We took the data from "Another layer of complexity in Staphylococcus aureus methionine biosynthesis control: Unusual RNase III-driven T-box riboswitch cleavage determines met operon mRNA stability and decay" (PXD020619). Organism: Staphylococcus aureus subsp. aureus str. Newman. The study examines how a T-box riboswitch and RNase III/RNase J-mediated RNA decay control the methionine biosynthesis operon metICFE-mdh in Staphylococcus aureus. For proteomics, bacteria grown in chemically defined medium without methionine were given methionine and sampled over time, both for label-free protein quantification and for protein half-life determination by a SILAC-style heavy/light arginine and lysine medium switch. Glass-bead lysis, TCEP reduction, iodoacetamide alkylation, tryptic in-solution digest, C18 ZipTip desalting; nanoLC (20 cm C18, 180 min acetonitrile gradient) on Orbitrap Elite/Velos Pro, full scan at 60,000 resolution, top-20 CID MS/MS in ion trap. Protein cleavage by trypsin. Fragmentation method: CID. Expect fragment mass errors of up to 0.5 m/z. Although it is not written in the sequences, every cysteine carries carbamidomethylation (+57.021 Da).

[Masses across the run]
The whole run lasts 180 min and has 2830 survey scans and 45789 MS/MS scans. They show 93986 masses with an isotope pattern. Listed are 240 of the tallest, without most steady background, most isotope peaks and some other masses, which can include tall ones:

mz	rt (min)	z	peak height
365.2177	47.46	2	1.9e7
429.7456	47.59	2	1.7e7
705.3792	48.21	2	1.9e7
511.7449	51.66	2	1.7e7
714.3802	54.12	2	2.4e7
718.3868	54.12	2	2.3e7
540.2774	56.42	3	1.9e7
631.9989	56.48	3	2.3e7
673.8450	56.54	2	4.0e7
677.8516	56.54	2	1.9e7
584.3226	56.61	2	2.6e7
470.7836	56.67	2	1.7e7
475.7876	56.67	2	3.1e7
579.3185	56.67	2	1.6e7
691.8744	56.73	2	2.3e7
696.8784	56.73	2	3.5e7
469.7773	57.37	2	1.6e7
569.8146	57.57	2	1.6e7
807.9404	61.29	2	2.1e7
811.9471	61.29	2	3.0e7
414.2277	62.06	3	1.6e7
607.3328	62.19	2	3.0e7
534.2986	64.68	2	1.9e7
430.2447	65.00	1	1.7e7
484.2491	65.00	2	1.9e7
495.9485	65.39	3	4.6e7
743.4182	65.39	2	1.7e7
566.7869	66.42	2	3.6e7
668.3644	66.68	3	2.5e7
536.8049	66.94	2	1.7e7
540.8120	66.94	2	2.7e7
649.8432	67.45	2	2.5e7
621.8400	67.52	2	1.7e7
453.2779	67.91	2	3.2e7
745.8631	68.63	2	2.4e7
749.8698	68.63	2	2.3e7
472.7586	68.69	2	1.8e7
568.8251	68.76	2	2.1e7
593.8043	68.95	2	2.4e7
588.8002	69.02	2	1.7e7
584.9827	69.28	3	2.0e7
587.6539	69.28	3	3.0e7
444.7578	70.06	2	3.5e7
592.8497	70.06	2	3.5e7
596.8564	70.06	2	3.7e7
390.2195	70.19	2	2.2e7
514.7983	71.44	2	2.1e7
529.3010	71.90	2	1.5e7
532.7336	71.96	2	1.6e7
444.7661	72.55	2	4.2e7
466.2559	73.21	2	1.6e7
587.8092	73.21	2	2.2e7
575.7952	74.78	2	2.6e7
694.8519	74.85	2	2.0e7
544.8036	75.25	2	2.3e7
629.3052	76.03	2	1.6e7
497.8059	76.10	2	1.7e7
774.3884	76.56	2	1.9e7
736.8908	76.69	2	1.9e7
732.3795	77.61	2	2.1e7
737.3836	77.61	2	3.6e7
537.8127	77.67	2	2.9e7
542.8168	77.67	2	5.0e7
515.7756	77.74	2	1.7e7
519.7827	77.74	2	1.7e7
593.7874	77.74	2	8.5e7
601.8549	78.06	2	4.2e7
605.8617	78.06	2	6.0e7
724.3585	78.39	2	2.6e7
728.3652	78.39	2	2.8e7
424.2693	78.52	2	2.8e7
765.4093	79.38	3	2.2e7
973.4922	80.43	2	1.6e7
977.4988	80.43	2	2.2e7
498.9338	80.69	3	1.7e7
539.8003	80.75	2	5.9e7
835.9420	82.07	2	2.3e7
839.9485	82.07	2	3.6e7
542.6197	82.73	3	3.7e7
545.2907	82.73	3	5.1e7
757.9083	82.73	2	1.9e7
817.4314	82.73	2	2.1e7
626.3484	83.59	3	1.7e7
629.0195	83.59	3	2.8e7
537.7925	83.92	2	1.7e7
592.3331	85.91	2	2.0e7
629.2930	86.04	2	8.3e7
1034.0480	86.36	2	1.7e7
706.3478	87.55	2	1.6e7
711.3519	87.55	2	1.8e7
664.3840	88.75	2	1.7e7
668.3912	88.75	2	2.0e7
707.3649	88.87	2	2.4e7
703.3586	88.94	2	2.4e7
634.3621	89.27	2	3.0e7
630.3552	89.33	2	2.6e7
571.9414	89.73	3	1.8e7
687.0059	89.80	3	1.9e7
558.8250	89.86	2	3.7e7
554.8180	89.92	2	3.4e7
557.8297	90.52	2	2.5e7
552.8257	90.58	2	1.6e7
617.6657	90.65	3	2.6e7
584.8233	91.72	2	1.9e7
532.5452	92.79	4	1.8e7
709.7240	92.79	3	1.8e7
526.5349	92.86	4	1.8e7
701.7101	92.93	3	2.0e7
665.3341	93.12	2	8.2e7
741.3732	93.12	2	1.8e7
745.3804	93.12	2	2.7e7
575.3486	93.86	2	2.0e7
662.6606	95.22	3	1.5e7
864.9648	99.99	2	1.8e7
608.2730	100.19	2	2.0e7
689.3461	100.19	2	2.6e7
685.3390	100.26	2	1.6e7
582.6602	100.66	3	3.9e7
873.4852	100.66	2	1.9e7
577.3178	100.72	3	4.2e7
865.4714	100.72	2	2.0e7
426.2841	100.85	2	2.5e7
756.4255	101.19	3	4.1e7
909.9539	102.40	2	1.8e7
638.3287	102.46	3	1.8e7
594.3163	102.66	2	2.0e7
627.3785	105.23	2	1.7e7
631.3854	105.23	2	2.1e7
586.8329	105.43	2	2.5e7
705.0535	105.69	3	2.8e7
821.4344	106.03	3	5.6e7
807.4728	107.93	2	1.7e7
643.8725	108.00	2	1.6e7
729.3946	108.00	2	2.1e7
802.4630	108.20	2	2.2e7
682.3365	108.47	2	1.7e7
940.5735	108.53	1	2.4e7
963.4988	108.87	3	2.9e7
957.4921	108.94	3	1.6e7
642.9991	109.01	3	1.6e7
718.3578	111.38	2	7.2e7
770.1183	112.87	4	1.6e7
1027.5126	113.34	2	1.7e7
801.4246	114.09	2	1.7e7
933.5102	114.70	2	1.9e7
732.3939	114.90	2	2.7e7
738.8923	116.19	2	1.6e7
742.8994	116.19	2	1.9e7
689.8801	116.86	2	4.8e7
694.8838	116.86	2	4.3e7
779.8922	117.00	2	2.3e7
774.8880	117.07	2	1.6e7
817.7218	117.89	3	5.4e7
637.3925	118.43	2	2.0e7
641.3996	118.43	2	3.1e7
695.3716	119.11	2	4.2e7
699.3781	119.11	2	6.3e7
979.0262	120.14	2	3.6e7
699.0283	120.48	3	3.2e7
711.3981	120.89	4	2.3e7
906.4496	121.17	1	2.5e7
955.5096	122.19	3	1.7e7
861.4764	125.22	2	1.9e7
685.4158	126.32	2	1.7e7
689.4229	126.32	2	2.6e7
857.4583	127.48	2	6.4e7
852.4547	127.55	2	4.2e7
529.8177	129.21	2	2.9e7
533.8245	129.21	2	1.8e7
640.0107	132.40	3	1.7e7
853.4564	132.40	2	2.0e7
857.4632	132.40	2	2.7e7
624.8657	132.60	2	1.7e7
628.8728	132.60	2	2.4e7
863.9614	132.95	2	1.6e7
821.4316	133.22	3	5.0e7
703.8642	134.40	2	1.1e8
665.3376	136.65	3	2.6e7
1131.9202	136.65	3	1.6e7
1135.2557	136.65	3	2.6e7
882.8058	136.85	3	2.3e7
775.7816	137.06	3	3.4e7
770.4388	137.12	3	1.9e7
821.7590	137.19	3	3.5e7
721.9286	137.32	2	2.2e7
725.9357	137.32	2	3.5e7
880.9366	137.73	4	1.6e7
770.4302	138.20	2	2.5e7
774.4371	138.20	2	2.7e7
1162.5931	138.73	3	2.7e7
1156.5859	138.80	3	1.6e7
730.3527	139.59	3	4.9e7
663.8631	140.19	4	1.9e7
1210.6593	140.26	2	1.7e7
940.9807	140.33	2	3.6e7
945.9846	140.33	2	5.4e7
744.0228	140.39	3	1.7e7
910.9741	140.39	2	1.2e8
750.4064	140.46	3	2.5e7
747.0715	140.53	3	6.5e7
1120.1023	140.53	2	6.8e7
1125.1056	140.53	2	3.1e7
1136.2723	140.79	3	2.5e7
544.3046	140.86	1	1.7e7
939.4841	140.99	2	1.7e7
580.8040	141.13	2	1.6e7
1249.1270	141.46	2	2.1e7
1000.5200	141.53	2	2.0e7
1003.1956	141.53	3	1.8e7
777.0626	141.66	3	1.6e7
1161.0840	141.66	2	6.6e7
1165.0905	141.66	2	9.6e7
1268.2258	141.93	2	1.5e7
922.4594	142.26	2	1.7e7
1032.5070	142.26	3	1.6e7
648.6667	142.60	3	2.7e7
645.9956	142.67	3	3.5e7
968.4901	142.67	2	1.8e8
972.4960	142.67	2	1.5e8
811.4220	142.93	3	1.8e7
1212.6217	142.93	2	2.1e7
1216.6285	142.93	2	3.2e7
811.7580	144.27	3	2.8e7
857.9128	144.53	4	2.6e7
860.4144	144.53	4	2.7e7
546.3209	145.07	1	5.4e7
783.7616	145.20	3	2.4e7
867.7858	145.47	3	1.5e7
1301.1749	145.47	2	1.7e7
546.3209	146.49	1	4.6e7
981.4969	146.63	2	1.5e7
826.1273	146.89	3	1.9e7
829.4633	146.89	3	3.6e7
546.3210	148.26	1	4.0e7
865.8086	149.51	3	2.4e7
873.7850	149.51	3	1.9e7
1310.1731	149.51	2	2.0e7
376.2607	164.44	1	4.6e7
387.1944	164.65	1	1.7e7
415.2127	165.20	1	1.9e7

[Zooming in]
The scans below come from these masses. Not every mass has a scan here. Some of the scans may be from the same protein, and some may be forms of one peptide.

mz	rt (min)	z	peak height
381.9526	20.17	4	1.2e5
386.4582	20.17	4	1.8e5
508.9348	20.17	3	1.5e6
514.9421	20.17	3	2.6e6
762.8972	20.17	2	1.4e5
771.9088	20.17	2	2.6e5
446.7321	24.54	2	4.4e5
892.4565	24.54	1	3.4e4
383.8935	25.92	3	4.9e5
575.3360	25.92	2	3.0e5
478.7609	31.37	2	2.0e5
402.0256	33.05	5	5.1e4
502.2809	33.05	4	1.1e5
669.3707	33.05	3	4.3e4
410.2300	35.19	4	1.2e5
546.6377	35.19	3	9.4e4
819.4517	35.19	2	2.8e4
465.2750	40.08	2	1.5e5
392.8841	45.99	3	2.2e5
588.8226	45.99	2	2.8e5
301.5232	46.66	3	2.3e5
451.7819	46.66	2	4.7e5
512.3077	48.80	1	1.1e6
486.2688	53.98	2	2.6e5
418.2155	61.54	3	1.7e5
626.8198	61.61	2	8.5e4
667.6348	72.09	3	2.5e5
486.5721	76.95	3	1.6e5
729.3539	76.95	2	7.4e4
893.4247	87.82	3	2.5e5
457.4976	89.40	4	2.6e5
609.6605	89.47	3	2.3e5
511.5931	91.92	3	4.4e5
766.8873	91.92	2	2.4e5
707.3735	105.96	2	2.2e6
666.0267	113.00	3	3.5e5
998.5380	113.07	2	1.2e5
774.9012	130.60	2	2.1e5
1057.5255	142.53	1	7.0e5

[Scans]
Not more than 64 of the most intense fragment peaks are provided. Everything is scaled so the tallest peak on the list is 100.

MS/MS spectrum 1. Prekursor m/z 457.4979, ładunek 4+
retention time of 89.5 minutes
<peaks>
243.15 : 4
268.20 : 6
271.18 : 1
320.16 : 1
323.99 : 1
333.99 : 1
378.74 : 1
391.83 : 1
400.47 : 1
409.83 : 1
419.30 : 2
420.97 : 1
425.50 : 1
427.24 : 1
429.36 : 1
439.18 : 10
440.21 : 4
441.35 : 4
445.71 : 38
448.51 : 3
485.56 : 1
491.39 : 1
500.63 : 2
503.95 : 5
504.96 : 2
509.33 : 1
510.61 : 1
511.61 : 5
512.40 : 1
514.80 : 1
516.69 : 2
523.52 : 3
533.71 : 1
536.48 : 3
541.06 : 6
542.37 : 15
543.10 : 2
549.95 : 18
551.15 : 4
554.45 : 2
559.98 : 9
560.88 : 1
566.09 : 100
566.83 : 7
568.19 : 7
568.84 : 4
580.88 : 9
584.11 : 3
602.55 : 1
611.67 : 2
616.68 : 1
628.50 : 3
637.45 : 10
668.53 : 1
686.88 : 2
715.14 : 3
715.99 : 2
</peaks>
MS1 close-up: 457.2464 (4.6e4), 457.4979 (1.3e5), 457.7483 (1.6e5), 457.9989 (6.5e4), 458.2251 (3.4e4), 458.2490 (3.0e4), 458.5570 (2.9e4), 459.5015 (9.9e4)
Proposed sequence: MADHVIDNLGDK[Label:13C(6)15N(2)]LELK[Label:13C(6)15N(2)] - 99%
Protein: Dephospho-CoA kinase (coaE, P63830)
Assigned peaks: y2 = 268.20; y9 2+ = 523.52; y10 2+ = 580.88; y11 2+ = 637.45; y14 3+ = 542.37; y15 3+ = 566.09

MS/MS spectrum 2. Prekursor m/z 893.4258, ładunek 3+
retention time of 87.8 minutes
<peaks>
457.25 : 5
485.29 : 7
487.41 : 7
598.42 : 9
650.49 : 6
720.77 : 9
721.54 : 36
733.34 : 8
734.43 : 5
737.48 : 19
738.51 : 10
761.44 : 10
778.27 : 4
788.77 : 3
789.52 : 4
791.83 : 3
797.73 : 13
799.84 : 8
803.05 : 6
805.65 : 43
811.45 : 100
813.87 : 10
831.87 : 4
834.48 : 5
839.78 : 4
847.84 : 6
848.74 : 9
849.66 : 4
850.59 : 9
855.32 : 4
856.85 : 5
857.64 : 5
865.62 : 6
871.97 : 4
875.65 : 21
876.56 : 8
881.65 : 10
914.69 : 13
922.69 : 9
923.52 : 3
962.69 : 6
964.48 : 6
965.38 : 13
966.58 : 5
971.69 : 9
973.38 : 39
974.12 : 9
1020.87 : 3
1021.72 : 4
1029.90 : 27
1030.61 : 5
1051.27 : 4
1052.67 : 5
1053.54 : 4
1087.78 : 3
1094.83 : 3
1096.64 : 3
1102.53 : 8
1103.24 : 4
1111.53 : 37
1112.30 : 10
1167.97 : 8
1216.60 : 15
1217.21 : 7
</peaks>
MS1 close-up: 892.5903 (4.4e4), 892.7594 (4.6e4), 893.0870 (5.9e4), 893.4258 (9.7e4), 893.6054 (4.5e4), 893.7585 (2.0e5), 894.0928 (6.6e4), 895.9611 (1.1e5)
Proposed sequence: not identified

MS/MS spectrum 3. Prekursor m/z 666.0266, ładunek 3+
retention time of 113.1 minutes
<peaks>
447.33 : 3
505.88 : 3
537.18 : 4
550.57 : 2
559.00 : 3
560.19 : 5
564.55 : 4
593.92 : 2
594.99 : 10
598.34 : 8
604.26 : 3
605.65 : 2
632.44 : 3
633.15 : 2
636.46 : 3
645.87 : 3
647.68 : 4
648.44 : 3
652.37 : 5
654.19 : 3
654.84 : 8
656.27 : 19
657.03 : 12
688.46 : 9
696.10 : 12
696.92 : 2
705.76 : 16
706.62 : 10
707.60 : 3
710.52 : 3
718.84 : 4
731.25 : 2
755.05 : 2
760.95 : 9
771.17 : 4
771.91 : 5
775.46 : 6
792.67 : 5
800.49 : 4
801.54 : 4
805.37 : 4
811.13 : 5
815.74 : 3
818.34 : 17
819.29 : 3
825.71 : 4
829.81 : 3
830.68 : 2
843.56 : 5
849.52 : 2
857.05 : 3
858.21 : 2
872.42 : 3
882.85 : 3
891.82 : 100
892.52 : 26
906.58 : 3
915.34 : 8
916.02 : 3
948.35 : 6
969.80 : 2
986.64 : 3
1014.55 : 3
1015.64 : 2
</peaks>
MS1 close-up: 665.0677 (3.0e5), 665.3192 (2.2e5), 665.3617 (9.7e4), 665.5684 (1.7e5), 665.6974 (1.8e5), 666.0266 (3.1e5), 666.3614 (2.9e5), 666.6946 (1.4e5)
Proposed sequence: AGFAHVQDLAGQIQIYVR[Label:13C(6)15N(4)] - 90%
Protein: Lysine--tRNA ligase (lysS, P67609)
Assigned peaks: y3 = 447.33; y5 = 688.46; y6 = 801.54; y8 = 986.64; b13 2+ = 654.84

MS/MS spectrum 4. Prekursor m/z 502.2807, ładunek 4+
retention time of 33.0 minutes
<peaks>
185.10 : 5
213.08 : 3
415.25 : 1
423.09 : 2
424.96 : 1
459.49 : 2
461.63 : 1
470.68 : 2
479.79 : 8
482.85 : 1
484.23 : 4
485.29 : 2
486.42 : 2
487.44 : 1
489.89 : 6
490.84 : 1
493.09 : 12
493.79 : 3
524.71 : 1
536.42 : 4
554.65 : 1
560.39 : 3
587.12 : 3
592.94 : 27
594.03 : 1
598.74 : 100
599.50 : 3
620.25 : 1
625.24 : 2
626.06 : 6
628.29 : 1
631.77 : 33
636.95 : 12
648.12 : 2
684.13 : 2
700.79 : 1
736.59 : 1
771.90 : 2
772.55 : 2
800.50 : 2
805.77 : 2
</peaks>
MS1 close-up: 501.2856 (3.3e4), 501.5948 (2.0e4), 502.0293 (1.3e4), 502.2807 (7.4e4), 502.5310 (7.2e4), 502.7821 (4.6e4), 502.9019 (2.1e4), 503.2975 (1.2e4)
Proposed sequence: LVDK[Label:13C(6)15N(2)]AAQSNLIHSNK[Label:13C(6)15N(2)]ADR[Label:13C(6)15N(4)] - 99%
Protein: Small ribosomal subunit protein bS20 (rpsT, A6QHC8)
Assigned peaks: y8 2+ = 479.79; y9 2+ = 536.42; y11 2+ = 636.95; y14 2+ = 771.90; y15 3+ = 560.39; y16 3+ = 598.74; y17 3+ = 631.77; b2 = 213.08; y16-H2O 3+ or y10 2+ = 592.94

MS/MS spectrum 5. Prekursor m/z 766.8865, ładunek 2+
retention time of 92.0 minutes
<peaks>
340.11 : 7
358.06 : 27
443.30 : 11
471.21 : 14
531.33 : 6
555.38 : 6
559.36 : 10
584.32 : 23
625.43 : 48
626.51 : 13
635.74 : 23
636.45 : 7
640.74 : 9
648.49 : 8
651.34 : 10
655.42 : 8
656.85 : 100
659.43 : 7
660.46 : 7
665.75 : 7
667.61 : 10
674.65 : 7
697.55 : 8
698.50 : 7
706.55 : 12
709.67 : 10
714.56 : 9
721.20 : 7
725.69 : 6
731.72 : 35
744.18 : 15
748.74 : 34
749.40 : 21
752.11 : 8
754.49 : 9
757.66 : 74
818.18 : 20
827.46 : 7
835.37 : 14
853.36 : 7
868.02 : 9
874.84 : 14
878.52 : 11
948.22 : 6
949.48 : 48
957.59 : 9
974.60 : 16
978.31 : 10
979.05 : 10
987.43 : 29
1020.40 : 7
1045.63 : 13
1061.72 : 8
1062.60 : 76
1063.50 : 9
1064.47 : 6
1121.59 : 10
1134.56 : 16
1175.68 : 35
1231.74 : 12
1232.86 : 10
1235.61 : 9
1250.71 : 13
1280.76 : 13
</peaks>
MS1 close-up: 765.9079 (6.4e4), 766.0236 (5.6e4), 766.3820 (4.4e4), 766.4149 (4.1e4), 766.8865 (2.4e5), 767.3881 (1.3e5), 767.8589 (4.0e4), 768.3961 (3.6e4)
Proposed sequence: YGHILNEFFEQK[Label:13C(6)15N(2)] - 99%
Protein: Lysine--tRNA ligase (lysS, P67609)
Assigned peaks: y4 = 559.36; y5 = 706.55; y6 = 835.37; y7 = 949.48; y8 = 1062.60; y9 = 1175.68; y10 2+ = 656.85; b3 = 358.06; b4 = 471.21; b5 = 584.32; b7 = 827.46; b8 = 974.60; b9 = 1121.59; b10 = 1250.71; y8-NH3 = 1045.63; b3-H2O = 340.11; b8-NH3 = 957.59; a4 = 443.30; precursor-H2O 2+ = 757.66; y8 13C = 1063.50

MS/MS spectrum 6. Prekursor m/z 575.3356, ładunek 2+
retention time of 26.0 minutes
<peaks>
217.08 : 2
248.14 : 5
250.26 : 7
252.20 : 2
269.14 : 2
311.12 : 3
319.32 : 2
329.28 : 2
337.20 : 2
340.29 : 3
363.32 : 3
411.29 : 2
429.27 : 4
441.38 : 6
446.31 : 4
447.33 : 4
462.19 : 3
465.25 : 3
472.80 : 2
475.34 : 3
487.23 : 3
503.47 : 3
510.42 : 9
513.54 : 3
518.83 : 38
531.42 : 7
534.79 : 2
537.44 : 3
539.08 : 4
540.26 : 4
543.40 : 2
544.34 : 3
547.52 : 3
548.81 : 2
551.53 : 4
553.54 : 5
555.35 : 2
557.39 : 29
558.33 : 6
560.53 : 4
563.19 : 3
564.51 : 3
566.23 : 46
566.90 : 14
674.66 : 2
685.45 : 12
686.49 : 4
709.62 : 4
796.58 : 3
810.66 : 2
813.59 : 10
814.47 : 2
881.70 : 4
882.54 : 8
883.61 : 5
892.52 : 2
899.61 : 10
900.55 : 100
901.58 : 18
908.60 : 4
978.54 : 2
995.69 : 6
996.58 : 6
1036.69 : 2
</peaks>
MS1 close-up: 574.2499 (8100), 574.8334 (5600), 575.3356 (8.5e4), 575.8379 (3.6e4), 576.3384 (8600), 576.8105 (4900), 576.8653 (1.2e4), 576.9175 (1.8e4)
Proposed sequence: IK[Label:13C(6)15N(2)]SQLMTANK[Label:13C(6)15N(2)] - 99%
Protein: Small ribosomal subunit protein bS20 (rpsT, A6QHC8)
Assigned peaks: y3 = 340.29; y4 = 441.38; y6 = 685.45; y7 = 813.59; y8 = 900.55; y9 = 1036.69; y9 2+ = 518.83; b2 = 250.26; b6 = 709.62; b7 = 810.66; b8 = 881.70; b9 = 995.69; y2-NH3 = 252.20; y5-NH3 = 555.35; y7-NH3 = 796.58; y8-H2O = 882.54; b3-H2O = 319.32; b5-H2O = 560.53; b9-NH3 = 978.54; precursor-H2O 2+ = 566.23; y6 13C = 686.49; y7 13C = 814.47; y8 13C = 901.58

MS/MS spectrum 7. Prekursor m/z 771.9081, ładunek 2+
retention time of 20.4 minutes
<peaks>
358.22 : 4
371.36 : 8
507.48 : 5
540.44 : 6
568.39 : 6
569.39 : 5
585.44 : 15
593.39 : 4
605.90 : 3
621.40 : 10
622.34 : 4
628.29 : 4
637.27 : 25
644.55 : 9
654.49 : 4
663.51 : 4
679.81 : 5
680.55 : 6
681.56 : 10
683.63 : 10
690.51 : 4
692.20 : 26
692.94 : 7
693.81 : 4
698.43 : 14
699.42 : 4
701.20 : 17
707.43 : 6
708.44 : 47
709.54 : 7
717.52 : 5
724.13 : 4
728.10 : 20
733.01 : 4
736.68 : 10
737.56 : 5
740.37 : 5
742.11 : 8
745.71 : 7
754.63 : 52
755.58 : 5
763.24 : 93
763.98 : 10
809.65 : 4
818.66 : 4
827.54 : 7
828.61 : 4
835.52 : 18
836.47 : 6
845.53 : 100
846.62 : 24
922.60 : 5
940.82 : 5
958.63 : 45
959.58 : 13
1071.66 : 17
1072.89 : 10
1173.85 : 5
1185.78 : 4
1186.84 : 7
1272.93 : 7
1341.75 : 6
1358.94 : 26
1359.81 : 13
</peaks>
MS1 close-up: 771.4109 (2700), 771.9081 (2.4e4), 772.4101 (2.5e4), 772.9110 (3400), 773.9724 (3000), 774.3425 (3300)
Proposed sequence: AAQSNLIHSNK[Label:13C(6)15N(2)]ADR[Label:13C(6)15N(4)] - 99%
Protein: Small ribosomal subunit protein bS20 (rpsT, A6QHC8)
Assigned peaks: y3 = 371.36; y4 = 507.48; y5 = 621.40; y6 = 708.44; y7 = 845.53; y8 = 958.63; y9 = 1071.66; y10 = 1185.78; y10 2+ = 593.39; y11 2+ = 637.27; y12 2+ = 701.20; y13 2+ = 736.68; b4 = 358.22; b6 = 585.44; b7 = 698.43; b8 = 835.52; b9 = 922.60; y6-H2O = 690.51; y7-H2O = 827.54; b6-NH3 = 568.39; b13-NH3 = 1341.75; precursor-H2O 2+ = 763.24; y5 13C = 622.34; b7 13C = 699.42; y6 13C = 709.54; y7-H2O 13C = 828.61; b8 13C = 836.47; y7 13C = 846.62; y8 13C = 959.58

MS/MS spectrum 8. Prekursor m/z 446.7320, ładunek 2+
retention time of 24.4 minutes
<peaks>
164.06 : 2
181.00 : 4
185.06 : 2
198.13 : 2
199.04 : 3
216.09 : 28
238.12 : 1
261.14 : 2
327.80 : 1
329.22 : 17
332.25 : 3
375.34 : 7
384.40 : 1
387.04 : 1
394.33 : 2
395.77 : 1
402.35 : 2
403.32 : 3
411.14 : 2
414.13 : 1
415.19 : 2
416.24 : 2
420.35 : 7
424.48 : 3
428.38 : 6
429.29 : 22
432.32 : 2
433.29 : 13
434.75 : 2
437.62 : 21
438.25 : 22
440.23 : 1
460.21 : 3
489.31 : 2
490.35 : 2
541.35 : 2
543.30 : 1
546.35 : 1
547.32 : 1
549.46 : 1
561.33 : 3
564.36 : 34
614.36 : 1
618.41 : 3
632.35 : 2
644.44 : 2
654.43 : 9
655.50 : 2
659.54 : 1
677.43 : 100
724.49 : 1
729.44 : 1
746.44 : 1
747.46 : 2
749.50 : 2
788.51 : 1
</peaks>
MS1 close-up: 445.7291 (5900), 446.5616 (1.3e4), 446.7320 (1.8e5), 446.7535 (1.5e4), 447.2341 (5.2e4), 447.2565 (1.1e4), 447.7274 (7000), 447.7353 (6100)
Proposed sequence: SQLMTANK - 99%
Protein: Small ribosomal subunit protein bS20 (rpsT, A6QHC8)
Assigned peaks: y2 = 261.14; y3 = 332.25; y4 = 433.29; y5 = 564.36; y6 = 677.43; y7 2+ = 403.32; b2 = 216.09; b3 = 329.22; b4 = 460.21; b5 = 561.33; y4-H2O = 415.19; y4-NH3 = 416.24; b2-H2O = 198.13; b2-NH3 = 199.04; precursor-H2O 2+ = 437.62

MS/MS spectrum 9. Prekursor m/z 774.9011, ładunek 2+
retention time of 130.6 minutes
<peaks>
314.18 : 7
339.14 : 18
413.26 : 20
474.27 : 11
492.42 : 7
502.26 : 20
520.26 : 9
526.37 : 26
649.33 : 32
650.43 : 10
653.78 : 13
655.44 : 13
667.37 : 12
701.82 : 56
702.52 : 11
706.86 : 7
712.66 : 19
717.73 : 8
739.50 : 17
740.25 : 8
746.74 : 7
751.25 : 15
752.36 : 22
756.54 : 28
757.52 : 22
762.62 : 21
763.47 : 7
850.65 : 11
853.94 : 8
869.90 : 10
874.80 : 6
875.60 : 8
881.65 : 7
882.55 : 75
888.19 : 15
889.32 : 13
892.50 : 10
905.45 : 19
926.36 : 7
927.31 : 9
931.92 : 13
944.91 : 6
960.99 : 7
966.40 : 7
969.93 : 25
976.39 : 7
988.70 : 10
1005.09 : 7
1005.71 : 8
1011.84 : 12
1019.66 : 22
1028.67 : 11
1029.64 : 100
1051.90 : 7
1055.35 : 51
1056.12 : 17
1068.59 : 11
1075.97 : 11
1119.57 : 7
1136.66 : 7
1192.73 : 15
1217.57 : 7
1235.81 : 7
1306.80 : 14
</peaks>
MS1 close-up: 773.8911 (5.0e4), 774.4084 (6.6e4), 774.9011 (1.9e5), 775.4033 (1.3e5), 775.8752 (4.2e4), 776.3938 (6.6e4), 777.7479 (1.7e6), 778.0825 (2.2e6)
Proposed sequence: ELNYFINELVER[Label:13C(6)15N(4)] - 99%
Protein: Oxidoreductase (NWMN_0657, A0A0H3K7H1)
Assigned peaks: y2 = 314.18; y3 = 413.26; y4 = 526.37; y5 = 655.44; y7 = 882.55; y8 = 1029.64; y9 = 1192.73; y10 = 1306.80; b4 = 520.26; b5 = 667.37; b9 = 1136.66; b10 = 1235.81; b3-H2O = 339.14; b4-H2O = 502.26; b5-H2O = 649.33; b9-NH3 = 1119.57; b10-H2O = 1217.57; a4 = 492.42

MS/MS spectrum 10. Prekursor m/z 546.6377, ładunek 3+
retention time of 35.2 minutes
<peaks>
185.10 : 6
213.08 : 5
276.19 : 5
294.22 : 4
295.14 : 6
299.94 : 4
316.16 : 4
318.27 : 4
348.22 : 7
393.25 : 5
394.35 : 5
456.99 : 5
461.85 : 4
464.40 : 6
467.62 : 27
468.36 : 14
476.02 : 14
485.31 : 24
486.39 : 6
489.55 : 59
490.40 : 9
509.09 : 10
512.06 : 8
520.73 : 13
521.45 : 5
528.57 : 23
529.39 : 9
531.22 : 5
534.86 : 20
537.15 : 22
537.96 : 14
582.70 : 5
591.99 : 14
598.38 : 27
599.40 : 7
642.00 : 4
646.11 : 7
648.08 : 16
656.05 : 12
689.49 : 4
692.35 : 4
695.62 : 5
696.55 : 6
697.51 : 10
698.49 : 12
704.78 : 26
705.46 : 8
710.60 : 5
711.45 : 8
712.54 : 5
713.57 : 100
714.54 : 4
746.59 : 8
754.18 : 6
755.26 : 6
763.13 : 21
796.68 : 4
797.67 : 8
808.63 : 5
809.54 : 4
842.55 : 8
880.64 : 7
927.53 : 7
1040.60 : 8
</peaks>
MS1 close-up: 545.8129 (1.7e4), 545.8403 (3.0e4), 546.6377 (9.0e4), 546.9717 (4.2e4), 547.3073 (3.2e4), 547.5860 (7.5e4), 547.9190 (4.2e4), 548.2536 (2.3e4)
Proposed sequence: LVDKAAQSNLIHSNK - 99%
Protein: Small ribosomal subunit protein bS20 (rpsT, A6QHC8)
Assigned peaks: y3 = 348.22; y4 = 485.31; y6 = 711.45; y8 2+ = 456.99; y11 2+ = 591.99; y12 2+ = 656.05; y13 2+ = 713.57; y13 3+ = 476.02; y14 2+ = 763.13; y14 3+ = 509.09; b9 = 927.53; b9 2+ = 464.40; b12 2+ = 646.11; b13 2+ = 689.49; b14 2+ = 746.59; y9 2+ or b10 2+ = 520.73; y5 or b6 = 598.38; y9 or b10 = 1040.60; y4 13C = 486.39

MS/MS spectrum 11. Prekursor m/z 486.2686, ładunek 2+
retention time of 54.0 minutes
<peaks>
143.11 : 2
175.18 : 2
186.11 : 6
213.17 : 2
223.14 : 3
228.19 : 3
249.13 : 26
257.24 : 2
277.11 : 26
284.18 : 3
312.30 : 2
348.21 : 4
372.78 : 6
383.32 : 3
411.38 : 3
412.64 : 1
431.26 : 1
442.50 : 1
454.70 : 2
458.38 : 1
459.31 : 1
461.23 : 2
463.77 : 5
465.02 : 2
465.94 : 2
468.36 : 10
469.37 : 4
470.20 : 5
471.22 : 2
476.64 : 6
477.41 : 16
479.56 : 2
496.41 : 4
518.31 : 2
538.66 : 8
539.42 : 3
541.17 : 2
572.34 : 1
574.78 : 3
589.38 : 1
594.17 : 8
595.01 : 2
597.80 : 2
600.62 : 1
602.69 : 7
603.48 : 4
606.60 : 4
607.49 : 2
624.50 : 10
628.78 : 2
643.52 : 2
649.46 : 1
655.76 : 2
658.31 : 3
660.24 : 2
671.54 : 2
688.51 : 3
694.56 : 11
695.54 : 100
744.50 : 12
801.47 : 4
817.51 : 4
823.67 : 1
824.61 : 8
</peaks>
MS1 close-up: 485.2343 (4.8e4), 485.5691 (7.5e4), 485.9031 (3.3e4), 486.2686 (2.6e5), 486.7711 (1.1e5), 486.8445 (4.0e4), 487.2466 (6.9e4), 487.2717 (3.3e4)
Proposed sequence: FEAQLVEK[Label:13C(6)15N(2)] - 99%
Protein: Lysine--tRNA ligase (lysS, P67609)
Assigned peaks: y2 = 284.18; y3 = 383.32; y4 = 496.41; y5 = 624.50; y6 = 695.54; y7 = 824.61; b2 = 277.11; b3 = 348.21; b6 = 688.51; b7 = 817.51; a2 = 249.13; precursor-H2O 2+ = 477.41

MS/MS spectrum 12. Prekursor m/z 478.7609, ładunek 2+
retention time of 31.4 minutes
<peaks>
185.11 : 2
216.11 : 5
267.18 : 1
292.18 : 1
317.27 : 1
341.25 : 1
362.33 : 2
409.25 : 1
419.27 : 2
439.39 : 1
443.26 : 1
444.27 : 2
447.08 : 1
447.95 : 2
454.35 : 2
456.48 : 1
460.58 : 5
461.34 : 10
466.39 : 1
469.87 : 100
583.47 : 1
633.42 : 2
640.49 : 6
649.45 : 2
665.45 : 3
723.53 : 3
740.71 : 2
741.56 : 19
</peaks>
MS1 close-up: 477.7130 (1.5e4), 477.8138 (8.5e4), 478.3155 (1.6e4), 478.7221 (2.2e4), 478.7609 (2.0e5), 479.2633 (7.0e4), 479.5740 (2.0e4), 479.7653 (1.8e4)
Proposed sequence: TNTGELSVK[Label:13C(6)15N(2)] - 99%
Protein: Lysine--tRNA ligase (lysS, P67609)
Assigned peaks: y6 = 640.49; y7 = 741.56; b2 = 216.11; y7-H2O = 723.53; precursor-H2O 2+ = 469.87

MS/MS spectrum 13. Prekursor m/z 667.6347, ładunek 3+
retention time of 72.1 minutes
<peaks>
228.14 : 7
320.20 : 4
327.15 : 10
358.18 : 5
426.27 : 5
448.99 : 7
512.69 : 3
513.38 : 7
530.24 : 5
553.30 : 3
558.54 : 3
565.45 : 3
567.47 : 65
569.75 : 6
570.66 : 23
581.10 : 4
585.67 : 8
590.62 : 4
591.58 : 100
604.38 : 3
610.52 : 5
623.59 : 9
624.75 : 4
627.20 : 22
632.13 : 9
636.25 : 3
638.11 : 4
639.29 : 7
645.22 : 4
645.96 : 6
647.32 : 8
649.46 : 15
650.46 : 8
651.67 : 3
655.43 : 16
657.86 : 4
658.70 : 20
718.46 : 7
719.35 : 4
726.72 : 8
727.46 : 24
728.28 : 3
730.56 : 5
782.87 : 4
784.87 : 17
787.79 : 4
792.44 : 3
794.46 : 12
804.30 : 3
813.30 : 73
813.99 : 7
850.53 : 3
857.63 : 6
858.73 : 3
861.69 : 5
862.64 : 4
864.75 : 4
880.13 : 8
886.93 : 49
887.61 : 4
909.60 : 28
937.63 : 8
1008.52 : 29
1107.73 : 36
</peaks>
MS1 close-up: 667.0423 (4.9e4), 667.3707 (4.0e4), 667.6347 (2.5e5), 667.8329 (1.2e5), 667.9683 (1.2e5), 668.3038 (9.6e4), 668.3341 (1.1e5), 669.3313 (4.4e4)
Proposed sequence: EVFGDEAIDENGEMNR[Label:13C(6)15N(4)]R[Label:13C(6)15N(4)] - 99%
Protein: Dephospho-CoA kinase (coaE, P63830)
Assigned peaks: y8 2+ = 513.38; y9 2+ = 570.66; y10 2+ = 627.20; y12 2+ = 727.46; y13 2+ = 784.87; y14 2+ = 813.30; y15 2+ = 886.93; y15 3+ = 591.58; b10 2+ = 553.30; y8-NH3 = 1008.52; b3-H2O = 358.18; b5-H2O = 530.24

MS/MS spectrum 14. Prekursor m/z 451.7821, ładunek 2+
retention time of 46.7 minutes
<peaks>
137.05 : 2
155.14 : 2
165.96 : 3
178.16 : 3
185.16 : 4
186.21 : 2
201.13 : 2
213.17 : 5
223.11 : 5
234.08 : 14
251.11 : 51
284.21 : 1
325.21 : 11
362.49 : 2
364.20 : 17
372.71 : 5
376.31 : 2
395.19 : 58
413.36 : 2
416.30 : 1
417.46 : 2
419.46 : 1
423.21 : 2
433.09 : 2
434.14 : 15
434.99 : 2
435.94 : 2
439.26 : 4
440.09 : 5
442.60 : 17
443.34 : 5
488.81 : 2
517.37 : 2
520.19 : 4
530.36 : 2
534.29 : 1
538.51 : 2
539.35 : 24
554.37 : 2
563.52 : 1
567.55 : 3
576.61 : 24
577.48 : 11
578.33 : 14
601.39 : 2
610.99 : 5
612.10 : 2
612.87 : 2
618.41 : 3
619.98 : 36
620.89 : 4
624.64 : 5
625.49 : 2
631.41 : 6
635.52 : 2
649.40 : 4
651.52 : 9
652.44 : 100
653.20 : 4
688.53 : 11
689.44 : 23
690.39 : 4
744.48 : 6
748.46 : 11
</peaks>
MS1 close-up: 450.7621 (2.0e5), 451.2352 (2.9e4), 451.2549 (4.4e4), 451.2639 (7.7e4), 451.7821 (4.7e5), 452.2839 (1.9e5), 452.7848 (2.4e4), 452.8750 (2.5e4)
Proposed sequence: LHIVDAVK[Label:13C(6)15N(2)] - 99%
Protein: Lysine--tRNA ligase (lysS, P67609)
Assigned peaks: y3 = 325.21; y5 = 539.35; y6 = 652.44; y7 2+ = 395.19; b2 = 251.11; b3 = 364.20; b5 = 578.33; b6 = 649.40; b7 = 748.46; y1-H2O = 137.05; b2-NH3 = 234.08; b6-H2O = 631.41; a2 = 223.11; precursor-H2O 2+ = 442.60

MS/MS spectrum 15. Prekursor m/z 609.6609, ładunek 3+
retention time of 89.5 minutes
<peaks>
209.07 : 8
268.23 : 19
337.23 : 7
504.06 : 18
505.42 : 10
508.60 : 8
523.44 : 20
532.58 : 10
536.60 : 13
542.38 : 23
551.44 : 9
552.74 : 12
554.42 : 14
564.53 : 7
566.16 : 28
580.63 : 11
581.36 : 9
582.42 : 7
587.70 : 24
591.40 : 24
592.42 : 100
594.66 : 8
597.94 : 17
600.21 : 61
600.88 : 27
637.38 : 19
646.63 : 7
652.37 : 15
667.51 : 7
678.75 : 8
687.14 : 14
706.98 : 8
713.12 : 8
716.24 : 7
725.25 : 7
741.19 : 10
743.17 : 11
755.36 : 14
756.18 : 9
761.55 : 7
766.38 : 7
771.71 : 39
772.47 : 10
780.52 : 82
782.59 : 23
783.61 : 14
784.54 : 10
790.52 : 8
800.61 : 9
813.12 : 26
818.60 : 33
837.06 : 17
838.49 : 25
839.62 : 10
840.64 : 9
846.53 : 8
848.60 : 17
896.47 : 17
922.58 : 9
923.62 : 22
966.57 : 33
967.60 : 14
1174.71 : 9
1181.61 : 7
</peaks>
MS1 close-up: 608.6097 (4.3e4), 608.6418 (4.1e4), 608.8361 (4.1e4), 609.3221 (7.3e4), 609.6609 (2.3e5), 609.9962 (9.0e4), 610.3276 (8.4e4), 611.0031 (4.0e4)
The same neutral mass as scan 1, at another charge and at about the same time. Shared peaks include that scan's y2, y9 2+, y11 2+ and y15 3+.
Proposed sequence: MADHVIDNLGDK[Label:13C(6)15N(2)]LELK[Label:13C(6)15N(2)] - 99%
Protein: Dephospho-CoA kinase (coaE, P63830)
Assigned peaks: y2 = 268.23; y5 = 646.63; y6 = 761.55; y7 = 818.60; y9 2+ = 523.44; y11 2+ = 637.38; y12 2+ = 687.14; y13 2+ = 755.36; y14 2+ = 813.12; y15 2+ = 848.60; y15 3+ = 566.16; b5 = 554.42; b6 = 667.51; b7 = 782.59; b8 = 896.47; b9 2+ = 505.42; b11 = 1181.61; b11 2+ = 591.40; b13 2+ = 716.24; b14 2+ = 780.52; b15 2+ = 837.06; y7-H2O = 800.61; b13-H2O 2+ = 706.98; b14-H2O 2+ = 771.71; b7 13C = 783.61

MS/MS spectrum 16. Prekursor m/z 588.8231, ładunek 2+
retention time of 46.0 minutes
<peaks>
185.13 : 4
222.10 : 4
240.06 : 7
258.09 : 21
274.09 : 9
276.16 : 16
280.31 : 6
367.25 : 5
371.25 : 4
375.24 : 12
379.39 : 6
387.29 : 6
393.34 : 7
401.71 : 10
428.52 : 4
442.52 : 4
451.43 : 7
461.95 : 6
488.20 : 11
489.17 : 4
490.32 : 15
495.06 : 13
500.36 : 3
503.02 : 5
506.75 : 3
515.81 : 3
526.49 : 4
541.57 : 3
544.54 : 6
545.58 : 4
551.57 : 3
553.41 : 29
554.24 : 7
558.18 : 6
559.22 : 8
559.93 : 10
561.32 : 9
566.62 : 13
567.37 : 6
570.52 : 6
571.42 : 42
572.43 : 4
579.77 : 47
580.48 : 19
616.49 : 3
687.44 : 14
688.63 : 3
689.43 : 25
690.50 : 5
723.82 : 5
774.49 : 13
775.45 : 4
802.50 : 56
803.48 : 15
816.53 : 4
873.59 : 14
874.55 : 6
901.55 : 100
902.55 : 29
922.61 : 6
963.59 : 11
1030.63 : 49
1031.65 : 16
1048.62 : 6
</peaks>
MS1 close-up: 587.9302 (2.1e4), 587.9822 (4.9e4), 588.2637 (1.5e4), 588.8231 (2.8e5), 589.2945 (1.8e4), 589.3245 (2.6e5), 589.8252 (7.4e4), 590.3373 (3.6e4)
Proposed sequence: GRFEAQLVEK - 99%
Protein: Lysine--tRNA ligase (lysS, P67609)
Assigned peaks: y2 = 276.16; y3 = 375.24; y5 = 616.49; y6 = 687.44; y7 = 816.53; y8 = 963.59; b4 = 490.32; b5 = 561.32; b6 = 689.43; b7 = 802.50; b8 = 901.55; b9 = 1030.63; a7 = 774.49; a8 = 873.59; precursor-H2O 2+ = 579.77; y6 13C = 688.63; b6 13C = 690.50; b7 13C = 803.48; b8 13C = 902.55; b9 13C = 1031.65

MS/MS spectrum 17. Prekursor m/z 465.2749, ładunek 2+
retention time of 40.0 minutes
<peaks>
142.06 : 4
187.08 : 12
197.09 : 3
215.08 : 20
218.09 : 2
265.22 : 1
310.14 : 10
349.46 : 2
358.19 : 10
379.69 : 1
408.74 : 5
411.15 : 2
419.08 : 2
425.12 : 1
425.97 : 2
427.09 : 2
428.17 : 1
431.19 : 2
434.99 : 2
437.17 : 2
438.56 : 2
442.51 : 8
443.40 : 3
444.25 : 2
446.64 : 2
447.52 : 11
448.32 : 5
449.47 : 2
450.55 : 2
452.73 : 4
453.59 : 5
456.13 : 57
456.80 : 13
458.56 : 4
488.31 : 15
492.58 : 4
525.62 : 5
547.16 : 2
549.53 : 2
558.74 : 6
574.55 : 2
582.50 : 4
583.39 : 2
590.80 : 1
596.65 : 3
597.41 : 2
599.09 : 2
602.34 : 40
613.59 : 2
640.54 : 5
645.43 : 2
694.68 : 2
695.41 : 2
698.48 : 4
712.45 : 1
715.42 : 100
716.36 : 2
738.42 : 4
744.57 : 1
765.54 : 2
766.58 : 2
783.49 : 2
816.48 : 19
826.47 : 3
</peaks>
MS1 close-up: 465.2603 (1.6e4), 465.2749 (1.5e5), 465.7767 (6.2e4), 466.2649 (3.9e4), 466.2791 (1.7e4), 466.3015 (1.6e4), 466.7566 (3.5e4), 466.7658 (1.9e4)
Proposed sequence: ITINGNVAK - 99%
Protein: RQC P-site tRNA stabilizing factor (rqcP, A0A2I7Y882)
Assigned peaks: y2 = 218.09; y4 = 431.19; y5 = 488.31; y6 = 602.34; y7 = 715.42; y7 2+ = 358.19; y8 = 816.48; y8 2+ = 408.74; b2 = 215.08; b8 = 783.49; y7-NH3 = 698.48; b2-H2O = 197.09; b3-H2O = 310.14; a2 = 187.08; precursor-H2O 2+ = 456.13; y7 13C = 716.36

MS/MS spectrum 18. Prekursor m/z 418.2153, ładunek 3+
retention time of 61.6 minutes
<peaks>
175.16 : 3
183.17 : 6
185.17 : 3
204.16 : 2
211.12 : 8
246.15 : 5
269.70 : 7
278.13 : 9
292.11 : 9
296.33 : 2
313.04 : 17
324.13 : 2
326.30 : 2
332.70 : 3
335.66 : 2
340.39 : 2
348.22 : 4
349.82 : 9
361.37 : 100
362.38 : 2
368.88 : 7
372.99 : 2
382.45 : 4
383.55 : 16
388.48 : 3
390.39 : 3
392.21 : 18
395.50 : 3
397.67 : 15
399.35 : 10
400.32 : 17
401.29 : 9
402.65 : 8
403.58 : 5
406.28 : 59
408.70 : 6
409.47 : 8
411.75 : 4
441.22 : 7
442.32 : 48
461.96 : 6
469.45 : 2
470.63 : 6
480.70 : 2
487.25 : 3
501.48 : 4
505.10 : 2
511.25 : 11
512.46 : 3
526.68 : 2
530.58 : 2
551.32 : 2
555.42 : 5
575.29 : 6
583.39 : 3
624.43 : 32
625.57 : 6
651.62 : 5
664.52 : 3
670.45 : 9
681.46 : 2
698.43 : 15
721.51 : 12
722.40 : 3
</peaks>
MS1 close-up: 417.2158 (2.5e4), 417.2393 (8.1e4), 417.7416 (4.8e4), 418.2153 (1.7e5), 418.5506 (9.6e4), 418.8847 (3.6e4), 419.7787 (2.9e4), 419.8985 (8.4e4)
Proposed sequence: FHGLQDIEQR[Label:13C(6)15N(4)] - 99%
Protein: Lysine--tRNA ligase (lysS, P67609)
Assigned peaks: y1 = 185.17; y2 = 313.04; y3 = 442.32; y4 = 555.42; y5 = 670.45; b5 = 583.39; b5 2+ = 292.11; b6 = 698.43; b6 2+ = 349.82; b7 2+ = 406.28

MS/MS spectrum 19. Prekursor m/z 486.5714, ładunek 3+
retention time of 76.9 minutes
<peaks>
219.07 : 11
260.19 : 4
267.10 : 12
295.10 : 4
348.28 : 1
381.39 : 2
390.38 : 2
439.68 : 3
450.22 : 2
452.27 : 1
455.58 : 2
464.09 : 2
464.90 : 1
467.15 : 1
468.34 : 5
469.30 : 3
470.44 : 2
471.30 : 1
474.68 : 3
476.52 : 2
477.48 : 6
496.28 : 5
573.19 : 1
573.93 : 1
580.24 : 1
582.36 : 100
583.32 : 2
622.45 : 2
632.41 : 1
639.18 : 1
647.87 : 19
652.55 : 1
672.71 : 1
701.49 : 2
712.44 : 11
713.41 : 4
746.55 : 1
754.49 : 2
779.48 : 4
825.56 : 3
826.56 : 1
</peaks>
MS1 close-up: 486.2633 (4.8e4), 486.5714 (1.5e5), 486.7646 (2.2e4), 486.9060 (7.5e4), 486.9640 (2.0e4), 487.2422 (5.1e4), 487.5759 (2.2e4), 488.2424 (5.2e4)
Proposed sequence: YMGDLVFNHPEK[Label:13C(6)15N(2)] - 99%
Protein: Dephospho-CoA kinase (coaE, P63830)
Assigned peaks: y3 = 381.39; y6 = 779.48; y7 2+ = 439.68; y8 2+ = 496.28; y10 2+ = 582.36; y11 2+ = 647.87; b2 = 295.10; a2 or y2-NH3 = 267.10

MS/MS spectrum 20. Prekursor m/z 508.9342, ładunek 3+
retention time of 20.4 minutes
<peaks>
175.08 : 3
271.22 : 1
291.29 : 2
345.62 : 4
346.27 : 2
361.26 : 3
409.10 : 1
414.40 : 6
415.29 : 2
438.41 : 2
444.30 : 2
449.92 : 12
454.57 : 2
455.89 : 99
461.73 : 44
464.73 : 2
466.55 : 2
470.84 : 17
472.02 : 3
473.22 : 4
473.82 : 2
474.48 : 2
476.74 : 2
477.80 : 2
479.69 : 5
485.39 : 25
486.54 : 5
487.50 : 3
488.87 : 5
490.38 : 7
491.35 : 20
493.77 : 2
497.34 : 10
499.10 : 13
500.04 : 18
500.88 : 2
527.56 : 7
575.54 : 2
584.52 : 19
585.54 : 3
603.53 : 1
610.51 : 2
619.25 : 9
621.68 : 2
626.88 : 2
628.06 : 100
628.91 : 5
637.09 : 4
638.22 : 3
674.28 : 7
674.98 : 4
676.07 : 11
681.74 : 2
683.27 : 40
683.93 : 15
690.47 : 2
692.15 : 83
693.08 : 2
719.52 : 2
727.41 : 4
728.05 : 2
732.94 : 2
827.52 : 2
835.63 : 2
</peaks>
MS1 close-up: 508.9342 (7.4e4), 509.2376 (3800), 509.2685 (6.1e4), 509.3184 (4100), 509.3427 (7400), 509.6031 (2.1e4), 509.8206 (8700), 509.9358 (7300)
Relative to scan 7, the neutral mass is about 18.02 Da lighter. Shared peaks include that scan's b8. Moved by the same mass, divided by the ion's charge: scan 7's y6 to 690.47, y7 to 827.52, y10 2+ to 584.52, y11 2+ to 628.06, y12 2+ to 692.15.
Proposed sequence: AAQSNLIHSNKADR - 99%
Protein: Small ribosomal subunit protein bS20 (rpsT, A6QHC8)
Assigned peaks: y1 = 175.08; y3 = 361.26; y6 = 690.47; y7 = 827.52; y7 2+ = 414.40; y8 2+ = 470.84; y9 2+ = 527.56; y10 2+ = 584.52; y11 2+ = 628.06; y12 2+ = 692.15; y13 2+ = 727.41; y13 3+ = 485.39; b8 = 835.63; b13 2+ = 676.07; b9 2+ or y12 3+ = 461.73; y11-H2O 2+ or y11-NH3 2+ = 619.25

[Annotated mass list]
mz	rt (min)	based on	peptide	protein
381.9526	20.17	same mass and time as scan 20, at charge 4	AAQSNLIHSNKADR	rpsT
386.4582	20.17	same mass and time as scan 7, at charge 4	AAQSNLIHSNK[Label:13C(6)15N(2)]ADR[Label:13C(6)15N(4)]	rpsT
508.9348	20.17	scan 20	AAQSNLIHSNKADR	rpsT
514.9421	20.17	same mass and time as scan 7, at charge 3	AAQSNLIHSNK[Label:13C(6)15N(2)]ADR[Label:13C(6)15N(4)]	rpsT
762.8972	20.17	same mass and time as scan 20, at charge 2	AAQSNLIHSNKADR	rpsT
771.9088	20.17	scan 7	AAQSNLIHSNK[Label:13C(6)15N(2)]ADR[Label:13C(6)15N(4)]	rpsT
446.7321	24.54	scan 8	SQLMTANK	rpsT
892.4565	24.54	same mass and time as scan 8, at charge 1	SQLMTANK	rpsT
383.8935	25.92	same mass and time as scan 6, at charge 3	IK[Label:13C(6)15N(2)]SQLMTANK[Label:13C(6)15N(2)]	rpsT
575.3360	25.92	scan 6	IK[Label:13C(6)15N(2)]SQLMTANK[Label:13C(6)15N(2)]	rpsT
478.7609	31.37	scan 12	TNTGELSVK[Label:13C(6)15N(2)]	lysS
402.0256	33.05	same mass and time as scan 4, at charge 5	LVDK[Label:13C(6)15N(2)]AAQSNLIHSNK[Label:13C(6)15N(2)]ADR[Label:13C(6)15N(4)]	rpsT
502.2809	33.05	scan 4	LVDK[Label:13C(6)15N(2)]AAQSNLIHSNK[Label:13C(6)15N(2)]ADR[Label:13C(6)15N(4)]	rpsT
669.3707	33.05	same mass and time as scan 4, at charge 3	LVDK[Label:13C(6)15N(2)]AAQSNLIHSNK[Label:13C(6)15N(2)]ADR[Label:13C(6)15N(4)]	rpsT
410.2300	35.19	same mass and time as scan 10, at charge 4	LVDKAAQSNLIHSNK	rpsT
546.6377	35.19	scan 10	LVDKAAQSNLIHSNK	rpsT
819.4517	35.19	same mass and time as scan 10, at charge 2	LVDKAAQSNLIHSNK	rpsT
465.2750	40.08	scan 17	ITINGNVAK	rqcP
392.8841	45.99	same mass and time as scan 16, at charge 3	GRFEAQLVEK	lysS
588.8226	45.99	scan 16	GRFEAQLVEK	lysS
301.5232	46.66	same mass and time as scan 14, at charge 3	LHIVDAVK[Label:13C(6)15N(2)]	lysS
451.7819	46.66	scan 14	LHIVDAVK[Label:13C(6)15N(2)]	lysS
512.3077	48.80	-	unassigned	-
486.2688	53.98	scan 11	FEAQLVEK[Label:13C(6)15N(2)]	lysS
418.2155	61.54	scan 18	FHGLQDIEQR[Label:13C(6)15N(4)]	lysS
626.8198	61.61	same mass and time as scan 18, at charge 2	FHGLQDIEQR[Label:13C(6)15N(4)]	lysS
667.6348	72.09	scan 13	EVFGDEAIDENGEMNR[Label:13C(6)15N(4)]R[Label:13C(6)15N(4)]	coaE
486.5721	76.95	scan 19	YMGDLVFNHPEK[Label:13C(6)15N(2)]	coaE
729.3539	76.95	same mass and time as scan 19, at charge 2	YMGDLVFNHPEK[Label:13C(6)15N(2)]	coaE
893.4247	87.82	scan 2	unassigned	-
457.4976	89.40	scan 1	MADHVIDNLGDK[Label:13C(6)15N(2)]LELK[Label:13C(6)15N(2)]	coaE
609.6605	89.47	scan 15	MADHVIDNLGDK[Label:13C(6)15N(2)]LELK[Label:13C(6)15N(2)]	coaE
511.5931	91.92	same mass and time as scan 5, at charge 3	YGHILNEFFEQK[Label:13C(6)15N(2)]	lysS
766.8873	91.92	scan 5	YGHILNEFFEQK[Label:13C(6)15N(2)]	lysS
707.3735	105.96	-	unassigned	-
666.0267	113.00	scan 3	AGFAHVQDLAGQIQIYVR[Label:13C(6)15N(4)]	lysS
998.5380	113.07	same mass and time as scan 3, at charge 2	AGFAHVQDLAGQIQIYVR[Label:13C(6)15N(4)]	lysS
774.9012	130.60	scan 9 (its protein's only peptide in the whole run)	ELNYFINELVER[Label:13C(6)15N(4)]	Oxidoreductase (A0A0H3K7H1) (rests on one peptide)
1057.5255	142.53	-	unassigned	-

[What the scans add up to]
- Scans 1, 13, 15 and 19: 3 peptides of Dephospho-CoA kinase (coaE, P63830). These scans cover residues 52-80 and 170-185 of its 207 residues.
- Scans 3, 5, 11, 12, 14, 16 and 18: 7 peptides of Lysine--tRNA ligase (lysS, P67609). These scans cover residues 76-93, 123-131, 149-158, 319-326, 359-370 and 429-438 of its 495 residues.
- Scans 4, 6, 7, 8, 10 and 20: 5 peptides of Small ribosomal subunit protein bS20 (rpsT, A6QHC8). These scans cover residues 56-83 of its 83 residues.